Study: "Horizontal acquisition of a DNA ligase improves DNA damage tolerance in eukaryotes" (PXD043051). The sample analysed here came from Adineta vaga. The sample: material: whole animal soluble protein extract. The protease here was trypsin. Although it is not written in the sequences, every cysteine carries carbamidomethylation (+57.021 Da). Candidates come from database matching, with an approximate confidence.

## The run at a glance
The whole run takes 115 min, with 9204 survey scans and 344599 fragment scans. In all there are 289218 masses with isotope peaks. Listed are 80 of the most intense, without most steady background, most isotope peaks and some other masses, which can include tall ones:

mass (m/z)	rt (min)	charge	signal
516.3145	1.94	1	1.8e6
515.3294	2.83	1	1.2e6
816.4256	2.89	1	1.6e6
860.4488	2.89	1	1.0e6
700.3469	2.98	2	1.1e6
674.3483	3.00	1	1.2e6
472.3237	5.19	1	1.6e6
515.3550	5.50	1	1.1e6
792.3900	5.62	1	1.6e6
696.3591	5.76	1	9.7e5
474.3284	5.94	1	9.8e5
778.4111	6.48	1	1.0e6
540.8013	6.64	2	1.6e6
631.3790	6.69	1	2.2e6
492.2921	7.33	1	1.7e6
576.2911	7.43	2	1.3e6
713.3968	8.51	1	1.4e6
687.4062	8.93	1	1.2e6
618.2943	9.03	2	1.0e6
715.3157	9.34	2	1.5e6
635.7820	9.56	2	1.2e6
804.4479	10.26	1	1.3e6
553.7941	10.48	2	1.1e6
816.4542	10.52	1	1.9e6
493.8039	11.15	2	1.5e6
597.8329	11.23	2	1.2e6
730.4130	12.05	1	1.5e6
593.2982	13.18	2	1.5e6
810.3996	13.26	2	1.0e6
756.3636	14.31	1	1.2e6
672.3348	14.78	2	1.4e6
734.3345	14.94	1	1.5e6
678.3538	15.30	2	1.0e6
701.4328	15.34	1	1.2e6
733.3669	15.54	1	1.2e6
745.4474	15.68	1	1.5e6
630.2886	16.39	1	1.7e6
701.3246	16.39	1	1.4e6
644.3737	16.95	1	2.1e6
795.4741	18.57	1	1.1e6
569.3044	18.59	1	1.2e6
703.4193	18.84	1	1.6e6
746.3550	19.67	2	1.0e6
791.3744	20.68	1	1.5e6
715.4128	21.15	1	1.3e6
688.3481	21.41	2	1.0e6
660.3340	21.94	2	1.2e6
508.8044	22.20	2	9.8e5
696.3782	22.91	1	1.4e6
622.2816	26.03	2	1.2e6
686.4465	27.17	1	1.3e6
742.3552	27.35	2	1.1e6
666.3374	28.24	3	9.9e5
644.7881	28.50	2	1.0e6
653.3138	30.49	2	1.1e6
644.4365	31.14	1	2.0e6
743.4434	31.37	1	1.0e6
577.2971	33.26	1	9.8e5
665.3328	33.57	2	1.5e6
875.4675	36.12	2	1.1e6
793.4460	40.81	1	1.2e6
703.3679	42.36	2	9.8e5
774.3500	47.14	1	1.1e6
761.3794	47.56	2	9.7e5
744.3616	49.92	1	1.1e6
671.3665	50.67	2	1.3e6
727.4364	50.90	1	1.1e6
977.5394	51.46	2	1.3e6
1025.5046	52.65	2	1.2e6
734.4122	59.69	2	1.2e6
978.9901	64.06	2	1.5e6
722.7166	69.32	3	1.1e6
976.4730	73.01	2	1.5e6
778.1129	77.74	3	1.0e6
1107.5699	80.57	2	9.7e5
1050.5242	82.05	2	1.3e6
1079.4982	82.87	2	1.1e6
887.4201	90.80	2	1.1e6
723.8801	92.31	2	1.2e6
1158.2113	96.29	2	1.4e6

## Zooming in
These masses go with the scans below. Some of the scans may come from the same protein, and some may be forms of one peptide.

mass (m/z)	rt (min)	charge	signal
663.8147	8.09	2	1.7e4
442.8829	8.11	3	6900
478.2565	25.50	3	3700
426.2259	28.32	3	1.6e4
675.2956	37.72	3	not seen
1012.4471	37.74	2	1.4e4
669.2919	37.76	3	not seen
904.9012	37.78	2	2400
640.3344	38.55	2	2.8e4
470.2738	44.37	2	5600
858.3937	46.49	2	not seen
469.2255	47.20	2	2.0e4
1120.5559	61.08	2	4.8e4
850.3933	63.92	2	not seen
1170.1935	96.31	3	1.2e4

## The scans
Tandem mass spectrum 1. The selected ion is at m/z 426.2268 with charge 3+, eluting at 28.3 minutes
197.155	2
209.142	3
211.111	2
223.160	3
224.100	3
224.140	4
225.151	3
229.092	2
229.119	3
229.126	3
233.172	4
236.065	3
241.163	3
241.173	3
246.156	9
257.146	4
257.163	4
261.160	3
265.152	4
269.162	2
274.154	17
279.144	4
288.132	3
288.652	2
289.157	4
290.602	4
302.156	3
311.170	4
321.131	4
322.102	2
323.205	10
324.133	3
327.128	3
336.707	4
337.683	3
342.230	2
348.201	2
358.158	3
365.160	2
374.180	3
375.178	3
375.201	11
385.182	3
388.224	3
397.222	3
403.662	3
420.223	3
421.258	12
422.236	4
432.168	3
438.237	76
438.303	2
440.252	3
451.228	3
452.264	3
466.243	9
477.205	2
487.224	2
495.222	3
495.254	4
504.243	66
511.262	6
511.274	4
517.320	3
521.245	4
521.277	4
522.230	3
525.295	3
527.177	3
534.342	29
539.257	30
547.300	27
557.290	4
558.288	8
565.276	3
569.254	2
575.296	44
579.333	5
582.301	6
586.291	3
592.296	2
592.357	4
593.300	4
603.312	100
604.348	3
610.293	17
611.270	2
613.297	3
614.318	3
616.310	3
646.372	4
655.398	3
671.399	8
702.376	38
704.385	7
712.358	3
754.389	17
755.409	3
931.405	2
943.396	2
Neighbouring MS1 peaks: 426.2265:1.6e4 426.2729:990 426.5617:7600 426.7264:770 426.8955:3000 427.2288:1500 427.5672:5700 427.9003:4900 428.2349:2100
Best candidate: QIVD[-18.0106]HVVEEAR (strong)
From: IF rod domain-containing protein (EDS130_LOCUS3752, A0A813RAY7, Adineta ricciae)
Annotated peaks: 224.140 b2-18; 229.119 int(VE); 246.156 y2; 279.144 b5-18^2; 302.156 y5^2; 323.205 b3-18; 337.683 b6^2; 375.201 y3; 420.223 y7^2; 438.237 b4; 504.243 y4; 547.300 a5; 557.290 b5-18; 575.296 b5; 586.291 y5-17; 603.312 y5; 702.376 y6

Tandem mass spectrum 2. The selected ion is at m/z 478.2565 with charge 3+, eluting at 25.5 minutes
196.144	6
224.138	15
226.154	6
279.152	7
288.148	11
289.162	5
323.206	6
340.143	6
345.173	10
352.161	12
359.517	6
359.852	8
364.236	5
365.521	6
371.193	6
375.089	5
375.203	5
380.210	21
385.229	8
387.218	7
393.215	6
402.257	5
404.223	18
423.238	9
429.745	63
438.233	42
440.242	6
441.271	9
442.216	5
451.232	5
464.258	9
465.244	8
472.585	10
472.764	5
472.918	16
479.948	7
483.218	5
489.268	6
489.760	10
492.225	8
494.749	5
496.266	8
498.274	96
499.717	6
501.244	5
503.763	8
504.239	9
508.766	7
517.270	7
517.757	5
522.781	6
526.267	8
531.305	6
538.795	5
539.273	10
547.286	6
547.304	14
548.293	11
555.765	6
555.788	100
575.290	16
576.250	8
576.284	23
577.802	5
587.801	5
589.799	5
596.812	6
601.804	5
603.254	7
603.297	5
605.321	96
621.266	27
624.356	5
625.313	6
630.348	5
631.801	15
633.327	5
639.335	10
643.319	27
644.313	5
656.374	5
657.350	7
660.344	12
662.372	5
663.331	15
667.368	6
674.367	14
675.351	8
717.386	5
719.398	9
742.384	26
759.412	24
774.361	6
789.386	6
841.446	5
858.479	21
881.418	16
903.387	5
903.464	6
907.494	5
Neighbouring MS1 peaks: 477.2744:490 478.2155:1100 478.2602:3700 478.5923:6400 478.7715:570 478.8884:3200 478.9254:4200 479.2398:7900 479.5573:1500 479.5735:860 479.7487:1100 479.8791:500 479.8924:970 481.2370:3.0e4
Best candidate: unknown

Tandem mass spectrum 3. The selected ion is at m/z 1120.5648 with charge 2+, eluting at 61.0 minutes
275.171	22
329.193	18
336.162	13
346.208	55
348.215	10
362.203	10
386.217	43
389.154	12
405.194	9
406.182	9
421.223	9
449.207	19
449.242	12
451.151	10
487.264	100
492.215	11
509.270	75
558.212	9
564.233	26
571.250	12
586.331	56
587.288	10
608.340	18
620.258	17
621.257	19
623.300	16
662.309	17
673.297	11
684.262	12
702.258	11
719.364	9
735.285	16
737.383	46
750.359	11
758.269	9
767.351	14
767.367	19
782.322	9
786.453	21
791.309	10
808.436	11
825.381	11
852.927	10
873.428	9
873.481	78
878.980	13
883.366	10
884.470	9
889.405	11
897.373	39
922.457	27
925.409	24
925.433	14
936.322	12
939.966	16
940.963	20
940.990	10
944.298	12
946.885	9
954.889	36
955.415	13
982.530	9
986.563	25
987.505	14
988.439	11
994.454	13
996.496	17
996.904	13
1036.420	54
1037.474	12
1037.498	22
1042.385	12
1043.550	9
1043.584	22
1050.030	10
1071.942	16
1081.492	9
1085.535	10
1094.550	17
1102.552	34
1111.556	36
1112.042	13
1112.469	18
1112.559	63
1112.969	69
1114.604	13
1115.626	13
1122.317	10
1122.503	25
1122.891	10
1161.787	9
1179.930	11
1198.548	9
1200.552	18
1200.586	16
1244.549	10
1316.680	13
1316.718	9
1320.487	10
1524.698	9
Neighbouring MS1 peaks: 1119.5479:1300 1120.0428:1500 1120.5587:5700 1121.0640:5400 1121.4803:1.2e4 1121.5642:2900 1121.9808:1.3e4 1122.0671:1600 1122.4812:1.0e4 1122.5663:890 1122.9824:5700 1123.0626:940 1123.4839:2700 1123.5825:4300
Best candidate: TFISSSGSGTSNAGISSLVTGPGR (very strong)
From: IF rod domain-containing protein (EDS130_LOCUS3752, A0A813RAY7, Adineta ricciae)
Annotated peaks: 329.193 y3; 362.203 b3; 386.217 y4; 449.242 b4; 487.264 y5; 586.331 y6; 623.300 b6; 662.309 b7-18; 737.383 y16^2; 767.351 b8; 786.453 y8; 852.927 y19^2; 873.481 y9; 925.433 b10; 939.966 y21^2; 986.563 y10; 987.505 y22-18^2; 994.454 b11-18; 996.496 y22^2; 1043.584 y11; 1111.556 prec-18^2; 1112.042 prec-17^2; 1114.604 y12; 1524.698 b17-17

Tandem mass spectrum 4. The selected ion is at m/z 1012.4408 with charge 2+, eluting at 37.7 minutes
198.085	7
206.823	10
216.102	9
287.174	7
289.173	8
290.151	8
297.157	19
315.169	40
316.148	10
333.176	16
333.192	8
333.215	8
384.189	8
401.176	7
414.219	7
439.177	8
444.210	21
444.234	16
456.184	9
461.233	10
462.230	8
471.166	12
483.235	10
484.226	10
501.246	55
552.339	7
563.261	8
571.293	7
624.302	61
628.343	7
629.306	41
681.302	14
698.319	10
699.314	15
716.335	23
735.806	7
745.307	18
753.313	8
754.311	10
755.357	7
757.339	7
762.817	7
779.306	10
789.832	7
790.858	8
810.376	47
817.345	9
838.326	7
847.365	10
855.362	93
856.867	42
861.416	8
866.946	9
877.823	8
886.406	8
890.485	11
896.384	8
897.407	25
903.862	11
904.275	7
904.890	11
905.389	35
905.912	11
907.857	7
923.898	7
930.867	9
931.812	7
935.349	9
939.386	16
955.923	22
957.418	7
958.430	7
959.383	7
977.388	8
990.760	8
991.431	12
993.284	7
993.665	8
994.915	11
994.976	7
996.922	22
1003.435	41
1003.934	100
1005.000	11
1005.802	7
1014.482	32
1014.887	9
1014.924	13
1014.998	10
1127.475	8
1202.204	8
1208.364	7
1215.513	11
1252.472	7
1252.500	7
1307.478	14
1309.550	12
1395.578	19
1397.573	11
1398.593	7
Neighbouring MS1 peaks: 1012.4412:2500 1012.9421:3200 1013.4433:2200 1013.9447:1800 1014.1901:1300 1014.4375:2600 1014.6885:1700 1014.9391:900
Best candidate: NTVWQSGGCHSWYQDAK (very strong)
From: Flavin-containing monooxygenase (XAT740_LOCUS46804, A0A816AA11, Adineta ricciae)
Annotated peaks: 198.085 b2-18; 216.102 b2; 287.174 a3; 297.157 b3-18; 315.169 b3; 316.148 y3-17; 333.176 y3; 444.210 y4-17; 461.233 y4; 483.235 b4-18; 484.226 b4-17; 501.246 b4; 624.302 y5; 629.306 b5; 698.319 b6-18; 699.314 b6-17; 716.335 b6; 753.313 y13-18^2; 755.357 b7-18; 810.376 y6; 855.362 y14^2; 896.384 y15-17^2; 897.407 y7; 903.862 b15^2; 904.890 y15^2; 930.867 b16-17^2; 939.386 b16^2; 1003.435 prec-18^2; 1003.934 prec-17^2; 1127.475 b10; 1395.578 y12

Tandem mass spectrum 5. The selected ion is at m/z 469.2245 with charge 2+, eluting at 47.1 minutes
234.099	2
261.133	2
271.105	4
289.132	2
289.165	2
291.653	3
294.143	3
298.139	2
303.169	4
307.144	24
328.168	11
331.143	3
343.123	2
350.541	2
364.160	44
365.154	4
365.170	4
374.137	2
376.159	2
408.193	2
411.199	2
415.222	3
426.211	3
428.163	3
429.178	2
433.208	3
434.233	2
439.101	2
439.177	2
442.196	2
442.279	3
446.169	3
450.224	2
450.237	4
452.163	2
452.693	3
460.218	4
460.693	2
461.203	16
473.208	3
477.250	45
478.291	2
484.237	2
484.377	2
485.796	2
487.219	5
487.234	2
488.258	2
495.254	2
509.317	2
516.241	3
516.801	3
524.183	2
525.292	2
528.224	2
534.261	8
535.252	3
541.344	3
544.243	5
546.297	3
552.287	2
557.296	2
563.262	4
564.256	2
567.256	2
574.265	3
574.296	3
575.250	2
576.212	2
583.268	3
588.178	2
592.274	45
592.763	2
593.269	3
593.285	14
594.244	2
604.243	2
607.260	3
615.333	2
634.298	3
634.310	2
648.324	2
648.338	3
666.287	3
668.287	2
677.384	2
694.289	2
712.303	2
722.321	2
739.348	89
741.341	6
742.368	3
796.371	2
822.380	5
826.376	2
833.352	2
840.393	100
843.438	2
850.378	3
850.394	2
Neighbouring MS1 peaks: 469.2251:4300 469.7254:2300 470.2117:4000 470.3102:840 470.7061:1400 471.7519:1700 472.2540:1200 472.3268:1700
Best candidate: PTFDLGCK (very strong)
From: Flavin-containing monooxygenase (XAT740_LOCUS46804, A0A816AA11, Adineta ricciae)
Annotated peaks: 289.132 y2-18; 307.144 y2; 328.168 b3-18; 331.143 int(LGC); 364.160 y3; 433.208 a4; 446.169 int(DLGC); 460.218 prec-18^2; 461.203 b4; 477.250 y4; 574.265 y5-18; 574.296 b5; 575.250 y5-17; 592.274 y5; 722.321 y6-17; 739.348 y6; 822.380 y7-18; 840.393 y7

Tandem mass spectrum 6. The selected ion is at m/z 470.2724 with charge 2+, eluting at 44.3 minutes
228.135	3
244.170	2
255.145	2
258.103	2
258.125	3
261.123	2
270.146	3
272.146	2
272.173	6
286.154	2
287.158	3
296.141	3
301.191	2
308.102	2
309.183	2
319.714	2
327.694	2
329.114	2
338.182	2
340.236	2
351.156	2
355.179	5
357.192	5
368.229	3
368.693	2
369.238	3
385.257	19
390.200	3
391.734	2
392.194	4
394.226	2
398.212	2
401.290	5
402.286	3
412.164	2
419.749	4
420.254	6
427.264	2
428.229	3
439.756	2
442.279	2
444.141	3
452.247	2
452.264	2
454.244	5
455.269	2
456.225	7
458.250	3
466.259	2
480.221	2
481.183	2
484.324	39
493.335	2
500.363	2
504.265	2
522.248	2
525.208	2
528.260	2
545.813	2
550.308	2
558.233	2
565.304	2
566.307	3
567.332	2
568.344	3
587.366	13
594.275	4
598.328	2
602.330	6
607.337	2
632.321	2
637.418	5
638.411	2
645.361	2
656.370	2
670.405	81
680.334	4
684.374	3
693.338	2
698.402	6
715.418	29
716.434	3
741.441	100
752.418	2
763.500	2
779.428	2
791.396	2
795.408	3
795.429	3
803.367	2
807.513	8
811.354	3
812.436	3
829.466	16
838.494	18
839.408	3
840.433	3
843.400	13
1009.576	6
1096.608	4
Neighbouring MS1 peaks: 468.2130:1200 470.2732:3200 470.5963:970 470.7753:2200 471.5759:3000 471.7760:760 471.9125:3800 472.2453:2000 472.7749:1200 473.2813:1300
Best candidate: TPAWVIPR (very strong)
From: Flavin-containing monooxygenase (XAT740_LOCUS46804, A0A816AA11, Adineta ricciae)
Annotated peaks: 255.145 y2-17; 258.125 int(AW); 270.146 b3; 272.173 y2; 286.154 int(WV); 355.179 int(PAW); 357.192 int(AWV); 368.229 y3-17; 385.257 y3; 419.749 y7^2; 428.229 a4; 454.244 int(PAWV); 456.225 b4; 484.324 y4; 567.332 int(PAWVI); 670.405 y5; 741.441 y6; 838.494 y7

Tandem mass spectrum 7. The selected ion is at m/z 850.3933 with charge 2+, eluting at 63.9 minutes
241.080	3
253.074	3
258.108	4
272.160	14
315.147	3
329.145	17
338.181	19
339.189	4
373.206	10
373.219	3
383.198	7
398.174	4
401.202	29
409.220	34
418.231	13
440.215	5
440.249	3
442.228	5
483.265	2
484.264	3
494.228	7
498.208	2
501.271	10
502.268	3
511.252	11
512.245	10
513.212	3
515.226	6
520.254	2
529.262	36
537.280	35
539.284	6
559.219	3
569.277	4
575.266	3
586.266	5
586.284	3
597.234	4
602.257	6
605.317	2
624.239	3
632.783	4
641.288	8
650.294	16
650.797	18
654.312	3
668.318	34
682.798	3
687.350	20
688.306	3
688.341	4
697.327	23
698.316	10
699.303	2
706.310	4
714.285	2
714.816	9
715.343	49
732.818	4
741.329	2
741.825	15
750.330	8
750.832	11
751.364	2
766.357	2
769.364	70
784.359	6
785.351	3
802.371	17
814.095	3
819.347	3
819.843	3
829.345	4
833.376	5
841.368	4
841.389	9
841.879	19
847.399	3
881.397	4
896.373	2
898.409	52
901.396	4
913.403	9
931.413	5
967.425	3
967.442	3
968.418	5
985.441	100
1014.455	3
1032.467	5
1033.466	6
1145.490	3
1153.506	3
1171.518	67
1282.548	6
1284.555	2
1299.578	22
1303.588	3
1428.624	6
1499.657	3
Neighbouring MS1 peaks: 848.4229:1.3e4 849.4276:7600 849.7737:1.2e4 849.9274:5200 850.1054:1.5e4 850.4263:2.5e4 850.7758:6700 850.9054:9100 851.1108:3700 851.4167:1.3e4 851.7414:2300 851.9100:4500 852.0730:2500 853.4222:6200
Best candidate: SLAEQWSQ[+0.9840]TMQAYR (very strong)
From: Flavin-containing monooxygenase (XAT740_LOCUS46804, A0A816AA11, Adineta ricciae)
Annotated peaks: 258.108 int(EQ); 272.160 b3; 315.147 int(QW); 329.145 int(AEQ); 338.181 y2; 373.206 a4; 383.198 b4-18; 401.202 b4; 409.220 y3; 442.228 int(LAEQ); 511.252 b5-18; 515.226 int(AEQW); 520.254 y4-17; 529.262 b5; 537.280 y4; 586.266 y9^2; 641.288 y10-18^2; 650.294 y10^2; 650.797 y10^2 iso1; 668.318 y5; 687.350 a6; 697.327 b6-18; 698.316 b6-17; 706.310 y11-17^2; 714.816 y11^2; 715.343 b6; 741.329 y12-18^2; 741.825 y12-17^2; 750.330 y12^2; 750.832 y12^2 iso1; 751.364 y6-18; 769.364 y6; 784.359 b7-18; 785.351 b7-17; 802.371 b7; 841.389 prec-18^2; 841.879 prec-17^2; 898.409 y7; 913.403 b8-18; 931.413 b8; 967.425 y8-18; 968.418 y8-17; 985.441 y8; 1014.455 b9-18; 1032.467 b9; 1033.466 b9 iso1; 1145.490 b10-18; 1153.506 y9-18; 1171.518 y9; 1282.548 y10-17; 1299.578 y10; 1428.624 y11; 1499.657 y12

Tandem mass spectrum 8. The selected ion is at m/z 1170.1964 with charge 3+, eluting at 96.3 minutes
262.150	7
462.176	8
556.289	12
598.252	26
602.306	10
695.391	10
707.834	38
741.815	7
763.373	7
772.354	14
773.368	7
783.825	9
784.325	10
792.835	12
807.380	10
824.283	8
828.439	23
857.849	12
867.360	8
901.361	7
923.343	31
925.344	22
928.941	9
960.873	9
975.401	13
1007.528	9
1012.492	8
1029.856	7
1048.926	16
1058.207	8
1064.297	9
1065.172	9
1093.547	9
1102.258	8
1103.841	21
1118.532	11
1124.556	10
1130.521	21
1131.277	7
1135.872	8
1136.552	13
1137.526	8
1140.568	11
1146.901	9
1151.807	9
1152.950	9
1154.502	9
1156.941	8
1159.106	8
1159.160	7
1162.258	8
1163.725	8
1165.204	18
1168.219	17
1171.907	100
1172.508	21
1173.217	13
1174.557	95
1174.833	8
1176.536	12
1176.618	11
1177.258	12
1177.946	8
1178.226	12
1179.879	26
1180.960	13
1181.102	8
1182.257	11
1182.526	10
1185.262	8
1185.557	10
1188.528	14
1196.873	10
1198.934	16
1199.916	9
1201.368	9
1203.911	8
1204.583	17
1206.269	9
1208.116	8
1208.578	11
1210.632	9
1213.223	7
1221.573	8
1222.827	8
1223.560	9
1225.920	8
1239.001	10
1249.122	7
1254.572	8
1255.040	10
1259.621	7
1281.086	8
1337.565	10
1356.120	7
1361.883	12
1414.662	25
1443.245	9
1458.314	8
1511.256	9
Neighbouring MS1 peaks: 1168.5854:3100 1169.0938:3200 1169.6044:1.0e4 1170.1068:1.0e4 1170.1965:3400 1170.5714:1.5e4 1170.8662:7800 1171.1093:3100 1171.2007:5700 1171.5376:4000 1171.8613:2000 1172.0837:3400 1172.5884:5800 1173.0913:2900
Best candidate: YPGCACDVPSNLYSFSFEPNPNWSYFFSR (weak)
From: Flavin-containing monooxygenase (XAT740_LOCUS46804, A0A816AA11, Adineta ricciae), if the peptide is right
Annotated peaks: 262.150 y2; 556.289 y4; 707.834 y11^2; 772.354 y12^2; 923.343 b8; 1185.557 y9-18; 1414.662 y11

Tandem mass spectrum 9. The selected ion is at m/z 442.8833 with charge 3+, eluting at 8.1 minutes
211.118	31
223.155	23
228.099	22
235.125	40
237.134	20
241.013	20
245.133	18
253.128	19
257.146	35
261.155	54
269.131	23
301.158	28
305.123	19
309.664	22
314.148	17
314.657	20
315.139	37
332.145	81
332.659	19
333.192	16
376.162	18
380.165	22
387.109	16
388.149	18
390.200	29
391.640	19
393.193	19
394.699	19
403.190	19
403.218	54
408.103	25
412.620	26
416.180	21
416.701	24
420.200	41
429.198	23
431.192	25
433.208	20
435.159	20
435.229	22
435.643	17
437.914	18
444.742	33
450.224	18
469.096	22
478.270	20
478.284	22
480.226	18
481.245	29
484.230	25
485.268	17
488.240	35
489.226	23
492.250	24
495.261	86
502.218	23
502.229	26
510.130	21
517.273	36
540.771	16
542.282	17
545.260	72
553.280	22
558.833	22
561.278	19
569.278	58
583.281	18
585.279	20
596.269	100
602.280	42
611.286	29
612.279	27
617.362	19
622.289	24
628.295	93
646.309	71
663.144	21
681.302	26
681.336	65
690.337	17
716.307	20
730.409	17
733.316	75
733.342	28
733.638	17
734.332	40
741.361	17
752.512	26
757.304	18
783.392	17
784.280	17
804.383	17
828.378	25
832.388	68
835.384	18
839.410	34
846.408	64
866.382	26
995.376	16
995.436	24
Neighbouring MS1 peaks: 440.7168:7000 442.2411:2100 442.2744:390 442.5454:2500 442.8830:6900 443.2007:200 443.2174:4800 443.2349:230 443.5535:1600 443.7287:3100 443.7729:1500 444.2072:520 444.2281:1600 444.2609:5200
Best candidate: HGHVGGTWYANK (very strong)
From: Flavin-containing monooxygenase (XAT740_LOCUS46804, A0A816AA11, Adineta ricciae)
Annotated peaks: 261.155 y2; 314.657 b7-18^2; 332.145 b3; 332.659 y5-17^2; 416.701 b8^2; 420.200 y7^2; 488.240 b5; 489.226 b9-18^2; 495.261 y4; 545.260 b6; 628.295 b7-18; 646.309 b7; 681.336 y5; 832.388 b8; 839.410 y7; 995.436 b9
Probably co-isolated: STGPHLHYEER, charge 3, m/z 442.55; its peaks: 433.208 y3; 480.226 b5; 596.269 y4; 846.408 y6

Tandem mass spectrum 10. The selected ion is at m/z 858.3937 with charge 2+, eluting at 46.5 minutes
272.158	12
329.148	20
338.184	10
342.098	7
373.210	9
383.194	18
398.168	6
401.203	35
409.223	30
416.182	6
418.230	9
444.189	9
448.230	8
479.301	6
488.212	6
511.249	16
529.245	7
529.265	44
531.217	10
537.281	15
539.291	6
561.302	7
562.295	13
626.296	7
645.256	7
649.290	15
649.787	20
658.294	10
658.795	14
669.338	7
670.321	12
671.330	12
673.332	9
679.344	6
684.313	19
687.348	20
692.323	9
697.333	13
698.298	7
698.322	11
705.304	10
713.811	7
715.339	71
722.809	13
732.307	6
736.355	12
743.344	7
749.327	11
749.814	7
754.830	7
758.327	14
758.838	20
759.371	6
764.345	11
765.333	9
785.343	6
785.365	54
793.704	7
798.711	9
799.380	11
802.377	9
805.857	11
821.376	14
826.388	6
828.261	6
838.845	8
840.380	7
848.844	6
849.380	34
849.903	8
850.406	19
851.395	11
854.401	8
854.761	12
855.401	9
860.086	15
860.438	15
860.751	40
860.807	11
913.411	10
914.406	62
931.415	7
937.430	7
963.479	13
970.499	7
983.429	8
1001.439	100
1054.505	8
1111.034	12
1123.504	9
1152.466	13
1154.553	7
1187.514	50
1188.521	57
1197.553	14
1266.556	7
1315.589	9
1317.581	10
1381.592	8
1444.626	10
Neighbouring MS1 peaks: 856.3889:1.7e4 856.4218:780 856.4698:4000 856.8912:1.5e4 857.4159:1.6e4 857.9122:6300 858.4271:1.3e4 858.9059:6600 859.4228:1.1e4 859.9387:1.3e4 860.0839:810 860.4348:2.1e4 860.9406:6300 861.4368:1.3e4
Compared with scan 7, the neutral mass is about 16.00 Da heavier. The peaks in common include scan 7's b4, b5, b6, b7, b8, y2, y3 and y4. Shifted by that mass: scan 7's y5 to 684.313, y6 to 785.365, y7 to 914.406, y8 to 1001.439, y9 to 1187.514.
Best candidate: SLAEQWSQ[+0.9840]TM[+15.9949]QAYR (very strong)
From: Flavin-containing monooxygenase (XAT740_LOCUS46804, A0A816AA11, Adineta ricciae)
Annotated peaks: 272.158 b3; 329.148 int(AEQ); 338.184 y2; 373.210 a4; 383.194 b4-18; 401.203 b4; 409.223 y3; 444.189 int(EQW); 511.249 b5-18; 529.265 b5; 537.281 y4; 626.296 y10-64^2; 649.290 y10-18^2; 649.787 y10-17^2; 658.294 y10^2; 658.795 y10^2 iso1; 684.313 y5; 687.348 a6; 697.333 b6-18; 698.322 b6-17; 713.811 y11-18^2; 715.339 b6; 722.809 y11^2; 749.327 y12-18^2; 749.814 y12-17^2; 758.327 y12^2; 785.343 b7-17; 785.365 y6; 802.377 b7; 805.857 y13-18^2; 826.388 prec-64^2; 849.380 prec-18^2; 850.406 y7-64; 913.411 b8-18; 914.406 y7; 931.415 b8; 983.429 y8-18; 1001.439 y8; 1187.514 y9; 1188.521 y9 iso1; 1315.589 y10; 1444.626 y11

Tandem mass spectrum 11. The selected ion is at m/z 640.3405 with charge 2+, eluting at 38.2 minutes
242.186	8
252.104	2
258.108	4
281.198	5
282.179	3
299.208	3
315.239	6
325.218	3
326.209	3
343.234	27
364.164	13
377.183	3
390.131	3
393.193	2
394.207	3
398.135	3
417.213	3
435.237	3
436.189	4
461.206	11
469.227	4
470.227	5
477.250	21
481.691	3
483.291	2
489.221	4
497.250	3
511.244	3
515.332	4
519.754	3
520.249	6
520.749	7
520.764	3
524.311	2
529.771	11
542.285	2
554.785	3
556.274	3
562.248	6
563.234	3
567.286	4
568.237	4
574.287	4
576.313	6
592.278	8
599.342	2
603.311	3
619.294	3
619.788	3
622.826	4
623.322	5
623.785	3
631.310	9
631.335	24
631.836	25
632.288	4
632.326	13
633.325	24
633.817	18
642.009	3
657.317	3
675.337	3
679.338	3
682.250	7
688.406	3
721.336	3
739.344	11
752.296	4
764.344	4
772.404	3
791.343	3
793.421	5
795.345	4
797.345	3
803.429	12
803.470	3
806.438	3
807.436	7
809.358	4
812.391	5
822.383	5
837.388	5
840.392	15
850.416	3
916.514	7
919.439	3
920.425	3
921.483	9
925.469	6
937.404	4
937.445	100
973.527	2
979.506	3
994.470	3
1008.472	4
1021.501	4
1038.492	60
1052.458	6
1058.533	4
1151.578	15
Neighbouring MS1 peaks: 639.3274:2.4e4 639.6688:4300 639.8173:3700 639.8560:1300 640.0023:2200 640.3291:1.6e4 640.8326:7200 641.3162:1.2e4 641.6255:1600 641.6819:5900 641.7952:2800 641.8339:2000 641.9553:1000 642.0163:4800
Compared with scan 5, this peptide measures about 342.23 Da heavier. The peaks in common include that scan's y3, y4, y5, y6 and y7. Shifted by that mass: scan 5's b4 to 803.429 (b7 here), b5 to 916.514 (b8 here).
Best candidate: KLTPTFDLGCK (very strong)
From: Flavin-containing monooxygenase (XAT740_LOCUS46804, A0A816AA11, Adineta ricciae)
Annotated peaks: 242.186 b2; 315.239 a3; 326.209 b3-17; 343.234 b3; 364.164 y3; 461.206 int(PTFD); 469.227 y8^2; 477.250 y4; 519.754 y9^2; 524.311 b5-17; 567.286 b10^2; 574.287 int(PTFDL); 592.278 y5; 631.310 int(PTFDLG); 631.335 prec-18^2; 631.836 prec-18^2 iso1; 688.406 b6; 721.336 y6-18; 739.344 y6; 803.429 b7; 822.383 y7-18; 840.392 y7; 916.514 b8; 919.439 y8-18; 920.425 y8-17; 937.445 y8; 973.527 b9; 1038.492 y9; 1151.578 y10

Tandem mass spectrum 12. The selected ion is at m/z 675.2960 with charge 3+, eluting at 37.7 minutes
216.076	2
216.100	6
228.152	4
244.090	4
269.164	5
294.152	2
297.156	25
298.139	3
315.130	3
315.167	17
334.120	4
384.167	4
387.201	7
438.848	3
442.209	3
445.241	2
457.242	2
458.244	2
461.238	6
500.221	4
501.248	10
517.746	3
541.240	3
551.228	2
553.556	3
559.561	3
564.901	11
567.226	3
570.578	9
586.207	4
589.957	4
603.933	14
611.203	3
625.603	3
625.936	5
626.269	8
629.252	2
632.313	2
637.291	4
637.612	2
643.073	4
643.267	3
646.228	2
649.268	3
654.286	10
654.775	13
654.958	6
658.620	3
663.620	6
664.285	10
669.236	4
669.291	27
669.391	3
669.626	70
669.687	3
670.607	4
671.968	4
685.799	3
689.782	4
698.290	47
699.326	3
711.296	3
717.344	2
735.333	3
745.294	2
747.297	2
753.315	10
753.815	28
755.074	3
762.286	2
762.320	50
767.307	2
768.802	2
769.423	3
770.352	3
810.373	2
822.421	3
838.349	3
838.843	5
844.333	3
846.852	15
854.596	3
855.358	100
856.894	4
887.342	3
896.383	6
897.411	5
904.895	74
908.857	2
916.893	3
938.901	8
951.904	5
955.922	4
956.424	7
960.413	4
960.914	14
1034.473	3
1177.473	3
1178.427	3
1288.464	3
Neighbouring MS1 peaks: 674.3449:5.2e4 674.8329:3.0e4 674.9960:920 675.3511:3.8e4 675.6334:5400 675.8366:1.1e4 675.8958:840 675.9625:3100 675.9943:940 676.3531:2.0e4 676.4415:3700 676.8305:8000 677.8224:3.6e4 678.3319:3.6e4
The same neutral mass as scan 4, in a different charge state and at about the same time. Recurring here: that scan's b2, b3, b4, y4, y6, y7, y14^2 and y15^2.
Best candidate: NTVWQSGGCHSWYQDAK (very strong)
From: Flavin-containing monooxygenase (XAT740_LOCUS46804, A0A816AA11, Adineta ricciae)
Annotated peaks: 216.100 b2; 297.156 b3-18; 298.139 b3-17; 315.130 int(QDA); 315.167 b3; 387.201 int(TVW); 461.238 y4; 501.248 b4; 517.746 y8^2; 570.578 y14^3; 626.269 y10^2; 654.775 y11^2; 669.291 prec-18^3; 669.626 prec-17^3; 689.782 y12-17^2; 698.290 y12^2; 753.315 y13-18^2; 753.815 y13-17^2; 762.320 y13^2; 810.373 y6; 846.852 y14-17^2; 855.358 y14^2; 896.383 y15-17^2; 897.411 y7; 904.895 y15^2; 1034.473 y8; 1177.473 y9-17

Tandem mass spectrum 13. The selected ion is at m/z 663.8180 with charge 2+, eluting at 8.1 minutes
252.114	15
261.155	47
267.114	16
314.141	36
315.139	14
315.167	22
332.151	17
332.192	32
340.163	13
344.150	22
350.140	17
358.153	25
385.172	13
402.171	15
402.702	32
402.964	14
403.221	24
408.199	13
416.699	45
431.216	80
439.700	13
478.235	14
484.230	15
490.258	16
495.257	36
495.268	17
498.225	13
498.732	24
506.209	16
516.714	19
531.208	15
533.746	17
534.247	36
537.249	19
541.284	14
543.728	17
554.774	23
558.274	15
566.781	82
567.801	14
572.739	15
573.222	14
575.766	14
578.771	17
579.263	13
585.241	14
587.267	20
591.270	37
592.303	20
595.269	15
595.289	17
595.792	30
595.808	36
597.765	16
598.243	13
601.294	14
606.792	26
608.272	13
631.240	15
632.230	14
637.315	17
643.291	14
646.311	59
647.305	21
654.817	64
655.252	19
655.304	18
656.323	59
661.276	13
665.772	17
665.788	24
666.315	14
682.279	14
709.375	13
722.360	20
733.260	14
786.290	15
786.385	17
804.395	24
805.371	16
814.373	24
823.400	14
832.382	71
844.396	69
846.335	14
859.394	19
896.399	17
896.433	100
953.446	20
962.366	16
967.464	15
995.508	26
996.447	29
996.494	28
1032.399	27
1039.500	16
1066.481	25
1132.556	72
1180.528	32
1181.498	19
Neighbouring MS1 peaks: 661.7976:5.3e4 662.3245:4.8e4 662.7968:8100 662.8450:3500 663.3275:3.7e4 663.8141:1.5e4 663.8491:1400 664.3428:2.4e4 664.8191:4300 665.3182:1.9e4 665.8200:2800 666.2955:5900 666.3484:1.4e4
Same neutral mass as scan 9, in a different charge state and at about the same time. The peaks in common include scan 9's b3, b7, b8, b8^2, y2 and y4.
Best candidate: HGHVGGTWYANK (very strong)
From: Flavin-containing monooxygenase (XAT740_LOCUS46804, A0A816AA11, Adineta ricciae)
Annotated peaks: 261.155 y2; 314.141 b3-18; 315.167 y3-17; 332.151 b3; 332.192 y3; 403.221 a4; 416.699 b8^2; 431.216 b4; 478.235 y4-17; 495.257 y4; 498.225 b9^2; 533.746 b10^2; 558.274 y10-17^2; 566.781 y10^2; 595.289 y11^2; 646.311 b7; 654.817 prec-18^2; 655.304 prec-17^2; 804.395 a8; 814.373 b8-18; 832.382 b8; 896.433 y8; 995.508 y9; 1066.481 b10; 1132.556 y10; 1180.528 b11

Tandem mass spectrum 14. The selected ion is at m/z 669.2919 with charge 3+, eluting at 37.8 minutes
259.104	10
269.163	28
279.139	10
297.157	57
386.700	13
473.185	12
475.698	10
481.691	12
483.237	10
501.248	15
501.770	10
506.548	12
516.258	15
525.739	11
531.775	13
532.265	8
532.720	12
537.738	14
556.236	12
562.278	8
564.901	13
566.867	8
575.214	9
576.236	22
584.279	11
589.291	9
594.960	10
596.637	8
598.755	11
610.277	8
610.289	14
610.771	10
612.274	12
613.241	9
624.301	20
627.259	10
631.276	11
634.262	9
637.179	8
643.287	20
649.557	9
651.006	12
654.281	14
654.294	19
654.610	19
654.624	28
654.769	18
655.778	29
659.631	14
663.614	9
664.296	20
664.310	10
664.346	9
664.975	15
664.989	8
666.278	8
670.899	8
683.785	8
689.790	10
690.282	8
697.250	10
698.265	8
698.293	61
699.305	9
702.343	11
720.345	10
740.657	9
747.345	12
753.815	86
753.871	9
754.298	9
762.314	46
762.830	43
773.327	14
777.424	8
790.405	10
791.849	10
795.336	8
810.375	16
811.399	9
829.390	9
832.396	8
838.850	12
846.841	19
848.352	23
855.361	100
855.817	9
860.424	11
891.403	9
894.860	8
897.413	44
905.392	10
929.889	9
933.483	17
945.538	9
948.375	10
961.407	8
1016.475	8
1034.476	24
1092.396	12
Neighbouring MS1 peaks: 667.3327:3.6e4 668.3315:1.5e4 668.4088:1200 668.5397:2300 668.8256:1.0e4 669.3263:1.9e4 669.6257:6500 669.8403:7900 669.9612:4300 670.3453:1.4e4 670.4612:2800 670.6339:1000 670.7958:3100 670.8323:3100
Compared with scan 12, this peptide measures about 18.01 Da lighter. Shared peaks include scan 12's y6, y7, y8, y11^2, y12^2, y13^2 and y14^2. Moved by the same mass: that scan's b3 to 297.157, b4 to 483.237.
Best candidate: NT[-18.0106]VWQSGGCHSWYQDAK (strong)
From: Flavin-containing monooxygenase (XAT740_LOCUS46804, A0A816AA11, Adineta ricciae)
Annotated peaks: 269.163 a3; 297.157 b3; 483.237 b4; 501.248 int(VWQS); 598.755 b11^2; 624.301 y5; 631.276 y16^3; 654.769 y11^2; 663.614 prec-17^3; 689.790 y12-17^2; 698.293 y12^2; 753.815 y13-17^2; 762.314 y13^2; 773.327 b13^2; 795.336 b8-17; 810.375 y6; 846.841 y14-17^2; 855.361 y14^2; 894.860 b15^2; 897.413 y7; 1016.475 y8-18; 1034.476 y8

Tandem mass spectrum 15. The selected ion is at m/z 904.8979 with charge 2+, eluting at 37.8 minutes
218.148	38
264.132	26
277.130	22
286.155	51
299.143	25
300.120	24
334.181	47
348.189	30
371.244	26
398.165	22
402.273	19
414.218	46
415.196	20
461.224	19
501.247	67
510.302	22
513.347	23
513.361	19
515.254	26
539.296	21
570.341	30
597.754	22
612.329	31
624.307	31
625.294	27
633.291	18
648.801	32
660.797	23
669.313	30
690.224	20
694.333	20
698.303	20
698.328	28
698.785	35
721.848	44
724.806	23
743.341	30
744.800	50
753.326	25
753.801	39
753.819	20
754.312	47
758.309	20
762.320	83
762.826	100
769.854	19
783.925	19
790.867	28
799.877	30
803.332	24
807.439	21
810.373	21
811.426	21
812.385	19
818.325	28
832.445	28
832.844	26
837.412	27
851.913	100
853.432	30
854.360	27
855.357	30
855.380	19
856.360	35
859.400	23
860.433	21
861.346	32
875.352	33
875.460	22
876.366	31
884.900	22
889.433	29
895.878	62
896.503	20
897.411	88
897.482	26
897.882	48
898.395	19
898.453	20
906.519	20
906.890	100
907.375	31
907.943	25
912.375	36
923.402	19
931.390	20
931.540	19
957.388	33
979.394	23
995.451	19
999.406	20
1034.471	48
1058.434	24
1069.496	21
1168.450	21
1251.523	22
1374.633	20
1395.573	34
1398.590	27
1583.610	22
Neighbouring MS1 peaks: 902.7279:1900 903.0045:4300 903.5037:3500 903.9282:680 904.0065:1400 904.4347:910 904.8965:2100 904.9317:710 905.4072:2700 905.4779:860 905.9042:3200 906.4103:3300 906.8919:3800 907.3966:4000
Compared with scan 12, this peptide measures about 215.08 Da lighter. Recurring here: that scan's y6, y7, y8, y12^2, y13^2 and y14^2. Shifted by that mass: that scan's b4 to 286.155 (b2 here).
Best candidate: VWQSGGCHSWYQDAK (very strong)
From: Flavin-containing monooxygenase (XAT740_LOCUS46804, A0A816AA11, Adineta ricciae)
Annotated peaks: 218.148 y2; 286.155 b2; 414.218 b3; 501.247 b4; 597.754 y9^2; 624.307 y5; 698.303 y12^2; 753.326 y13-18^2; 753.801 y13-17^2; 762.320 y13^2; 762.826 y13^2 iso1; 810.373 y6; 855.357 y14^2; 895.878 prec-18^2; 897.411 y7; 912.375 b8; 999.406 b9; 1034.471 y8; 1168.450 b10-17; 1251.523 y10; 1395.573 y12

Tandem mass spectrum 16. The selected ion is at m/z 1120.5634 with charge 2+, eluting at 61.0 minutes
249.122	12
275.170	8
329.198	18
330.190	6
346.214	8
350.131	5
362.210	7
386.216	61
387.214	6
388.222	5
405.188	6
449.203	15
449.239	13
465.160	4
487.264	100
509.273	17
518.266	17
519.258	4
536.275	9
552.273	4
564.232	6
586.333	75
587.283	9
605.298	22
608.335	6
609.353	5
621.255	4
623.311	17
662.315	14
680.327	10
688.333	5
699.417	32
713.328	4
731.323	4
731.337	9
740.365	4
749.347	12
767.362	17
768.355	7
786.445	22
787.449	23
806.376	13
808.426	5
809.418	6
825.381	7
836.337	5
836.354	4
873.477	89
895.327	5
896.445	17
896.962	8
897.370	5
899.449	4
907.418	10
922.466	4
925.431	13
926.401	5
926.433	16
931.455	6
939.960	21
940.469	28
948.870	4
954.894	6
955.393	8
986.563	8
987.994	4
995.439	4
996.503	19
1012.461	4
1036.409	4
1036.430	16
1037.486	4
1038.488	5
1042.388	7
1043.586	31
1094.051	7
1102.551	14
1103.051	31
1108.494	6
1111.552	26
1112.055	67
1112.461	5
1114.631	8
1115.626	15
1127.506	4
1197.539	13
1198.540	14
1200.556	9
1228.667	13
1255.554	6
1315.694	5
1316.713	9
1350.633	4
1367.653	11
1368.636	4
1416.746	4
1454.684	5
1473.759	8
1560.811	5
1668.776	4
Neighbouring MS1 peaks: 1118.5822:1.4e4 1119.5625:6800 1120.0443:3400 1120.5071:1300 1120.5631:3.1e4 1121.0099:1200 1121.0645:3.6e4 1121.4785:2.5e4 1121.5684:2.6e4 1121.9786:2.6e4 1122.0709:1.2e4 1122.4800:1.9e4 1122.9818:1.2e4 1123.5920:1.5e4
The same precursor as scan 3 and at about the same time. Recurring here: that scan's y5, y6, y8, y9, y10, y11, y21^2 and y22^2.
Best candidate: TFISSSGSGTSNAGISSLVTGPGR (very strong)
From: IF rod domain-containing protein (EDS130_LOCUS3752, A0A813RAY7, Adineta ricciae)
Annotated peaks: 249.122 b2; 329.198 y3; 362.210 b3; 386.216 y4; 449.239 b4; 487.264 y5; 518.266 b5-18; 536.275 b5; 586.333 y6; 605.298 b6-18; 623.311 b6; 662.315 b7-18; 680.327 b7; 699.417 y7; 749.347 b8-18; 767.362 b8; 786.445 y8; 806.376 b9-18; 809.418 y18^2; 873.477 y9; 896.445 y20^2; 907.418 b10-18; 925.431 b10; 931.455 y21-17^2; 939.960 y21^2; 940.469 y21^2 iso1; 986.563 y10; 987.994 y22-17^2; 996.503 y22^2; 1012.461 b11; 1043.586 y11; 1108.494 b12-18; 1111.552 prec-18^2; 1112.055 prec-17^2; 1114.631 y12; 1197.539 b13; 1198.540 b13 iso1; 1228.667 y13; 1315.694 y14; 1350.633 b15-17; 1367.653 b15; 1416.746 y15; 1454.684 b16; 1473.759 y16; 1560.811 y17

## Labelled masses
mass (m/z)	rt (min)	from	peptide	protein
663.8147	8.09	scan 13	HGHVGGTWYANK	Flavin-containing monooxygenase (A0A816AA11)
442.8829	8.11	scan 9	HGHVGGTWYANK	Flavin-containing monooxygenase (A0A816AA11)
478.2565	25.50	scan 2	not assigned	-
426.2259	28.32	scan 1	QIVD[-18.0106]HVVEEAR	IF rod domain-containing protein (A0A813RAY7)
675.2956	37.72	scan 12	NTVWQSGGCHSWYQDAK	Flavin-containing monooxygenase (A0A816AA11)
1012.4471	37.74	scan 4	NTVWQSGGCHSWYQDAK	Flavin-containing monooxygenase (A0A816AA11)
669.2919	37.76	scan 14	NT[-18.0106]VWQSGGCHSWYQDAK	Flavin-containing monooxygenase (A0A816AA11)
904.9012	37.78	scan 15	VWQSGGCHSWYQDAK	Flavin-containing monooxygenase (A0A816AA11)
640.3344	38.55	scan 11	KLTPTFDLGCK	Flavin-containing monooxygenase (A0A816AA11)
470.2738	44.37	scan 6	TPAWVIPR	Flavin-containing monooxygenase (A0A816AA11)
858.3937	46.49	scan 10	SLAEQWSQ[+0.9840]TM[+15.9949]QAYR	Flavin-containing monooxygenase (A0A816AA11)
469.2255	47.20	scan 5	PTFDLGCK	Flavin-containing monooxygenase (A0A816AA11)
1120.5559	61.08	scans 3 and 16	TFISSSGSGTSNAGISSLVTGPGR	IF rod domain-containing protein (A0A813RAY7)
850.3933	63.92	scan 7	SLAEQWSQ[+0.9840]TMQAYR	Flavin-containing monooxygenase (A0A816AA11)
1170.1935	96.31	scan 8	YPGCACDVPSNLYSFSFEPNPNWSYFFSR (uncertain)	Flavin-containing monooxygenase (A0A816AA11), if the peptide is right

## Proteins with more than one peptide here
- Scans 1, 3 and 16: 2 peptides of IF rod domain-containing protein (EDS130_LOCUS3752, A0A813RAY7, Adineta ricciae). These scans cover residues 759-769 and 801-824 of its 844 residues.
- Scans 4, 5, 6, 7, 9, 10, 11, 12, 13, 14 and 15: 7 peptides of Flavin-containing monooxygenase (XAT740_LOCUS46804, A0A816AA11, Adineta ricciae). These scans cover residues 99-110, 269-276, 344-354, 421-434 and 505-521 of its 550 residues. Scan 8 may belong here too.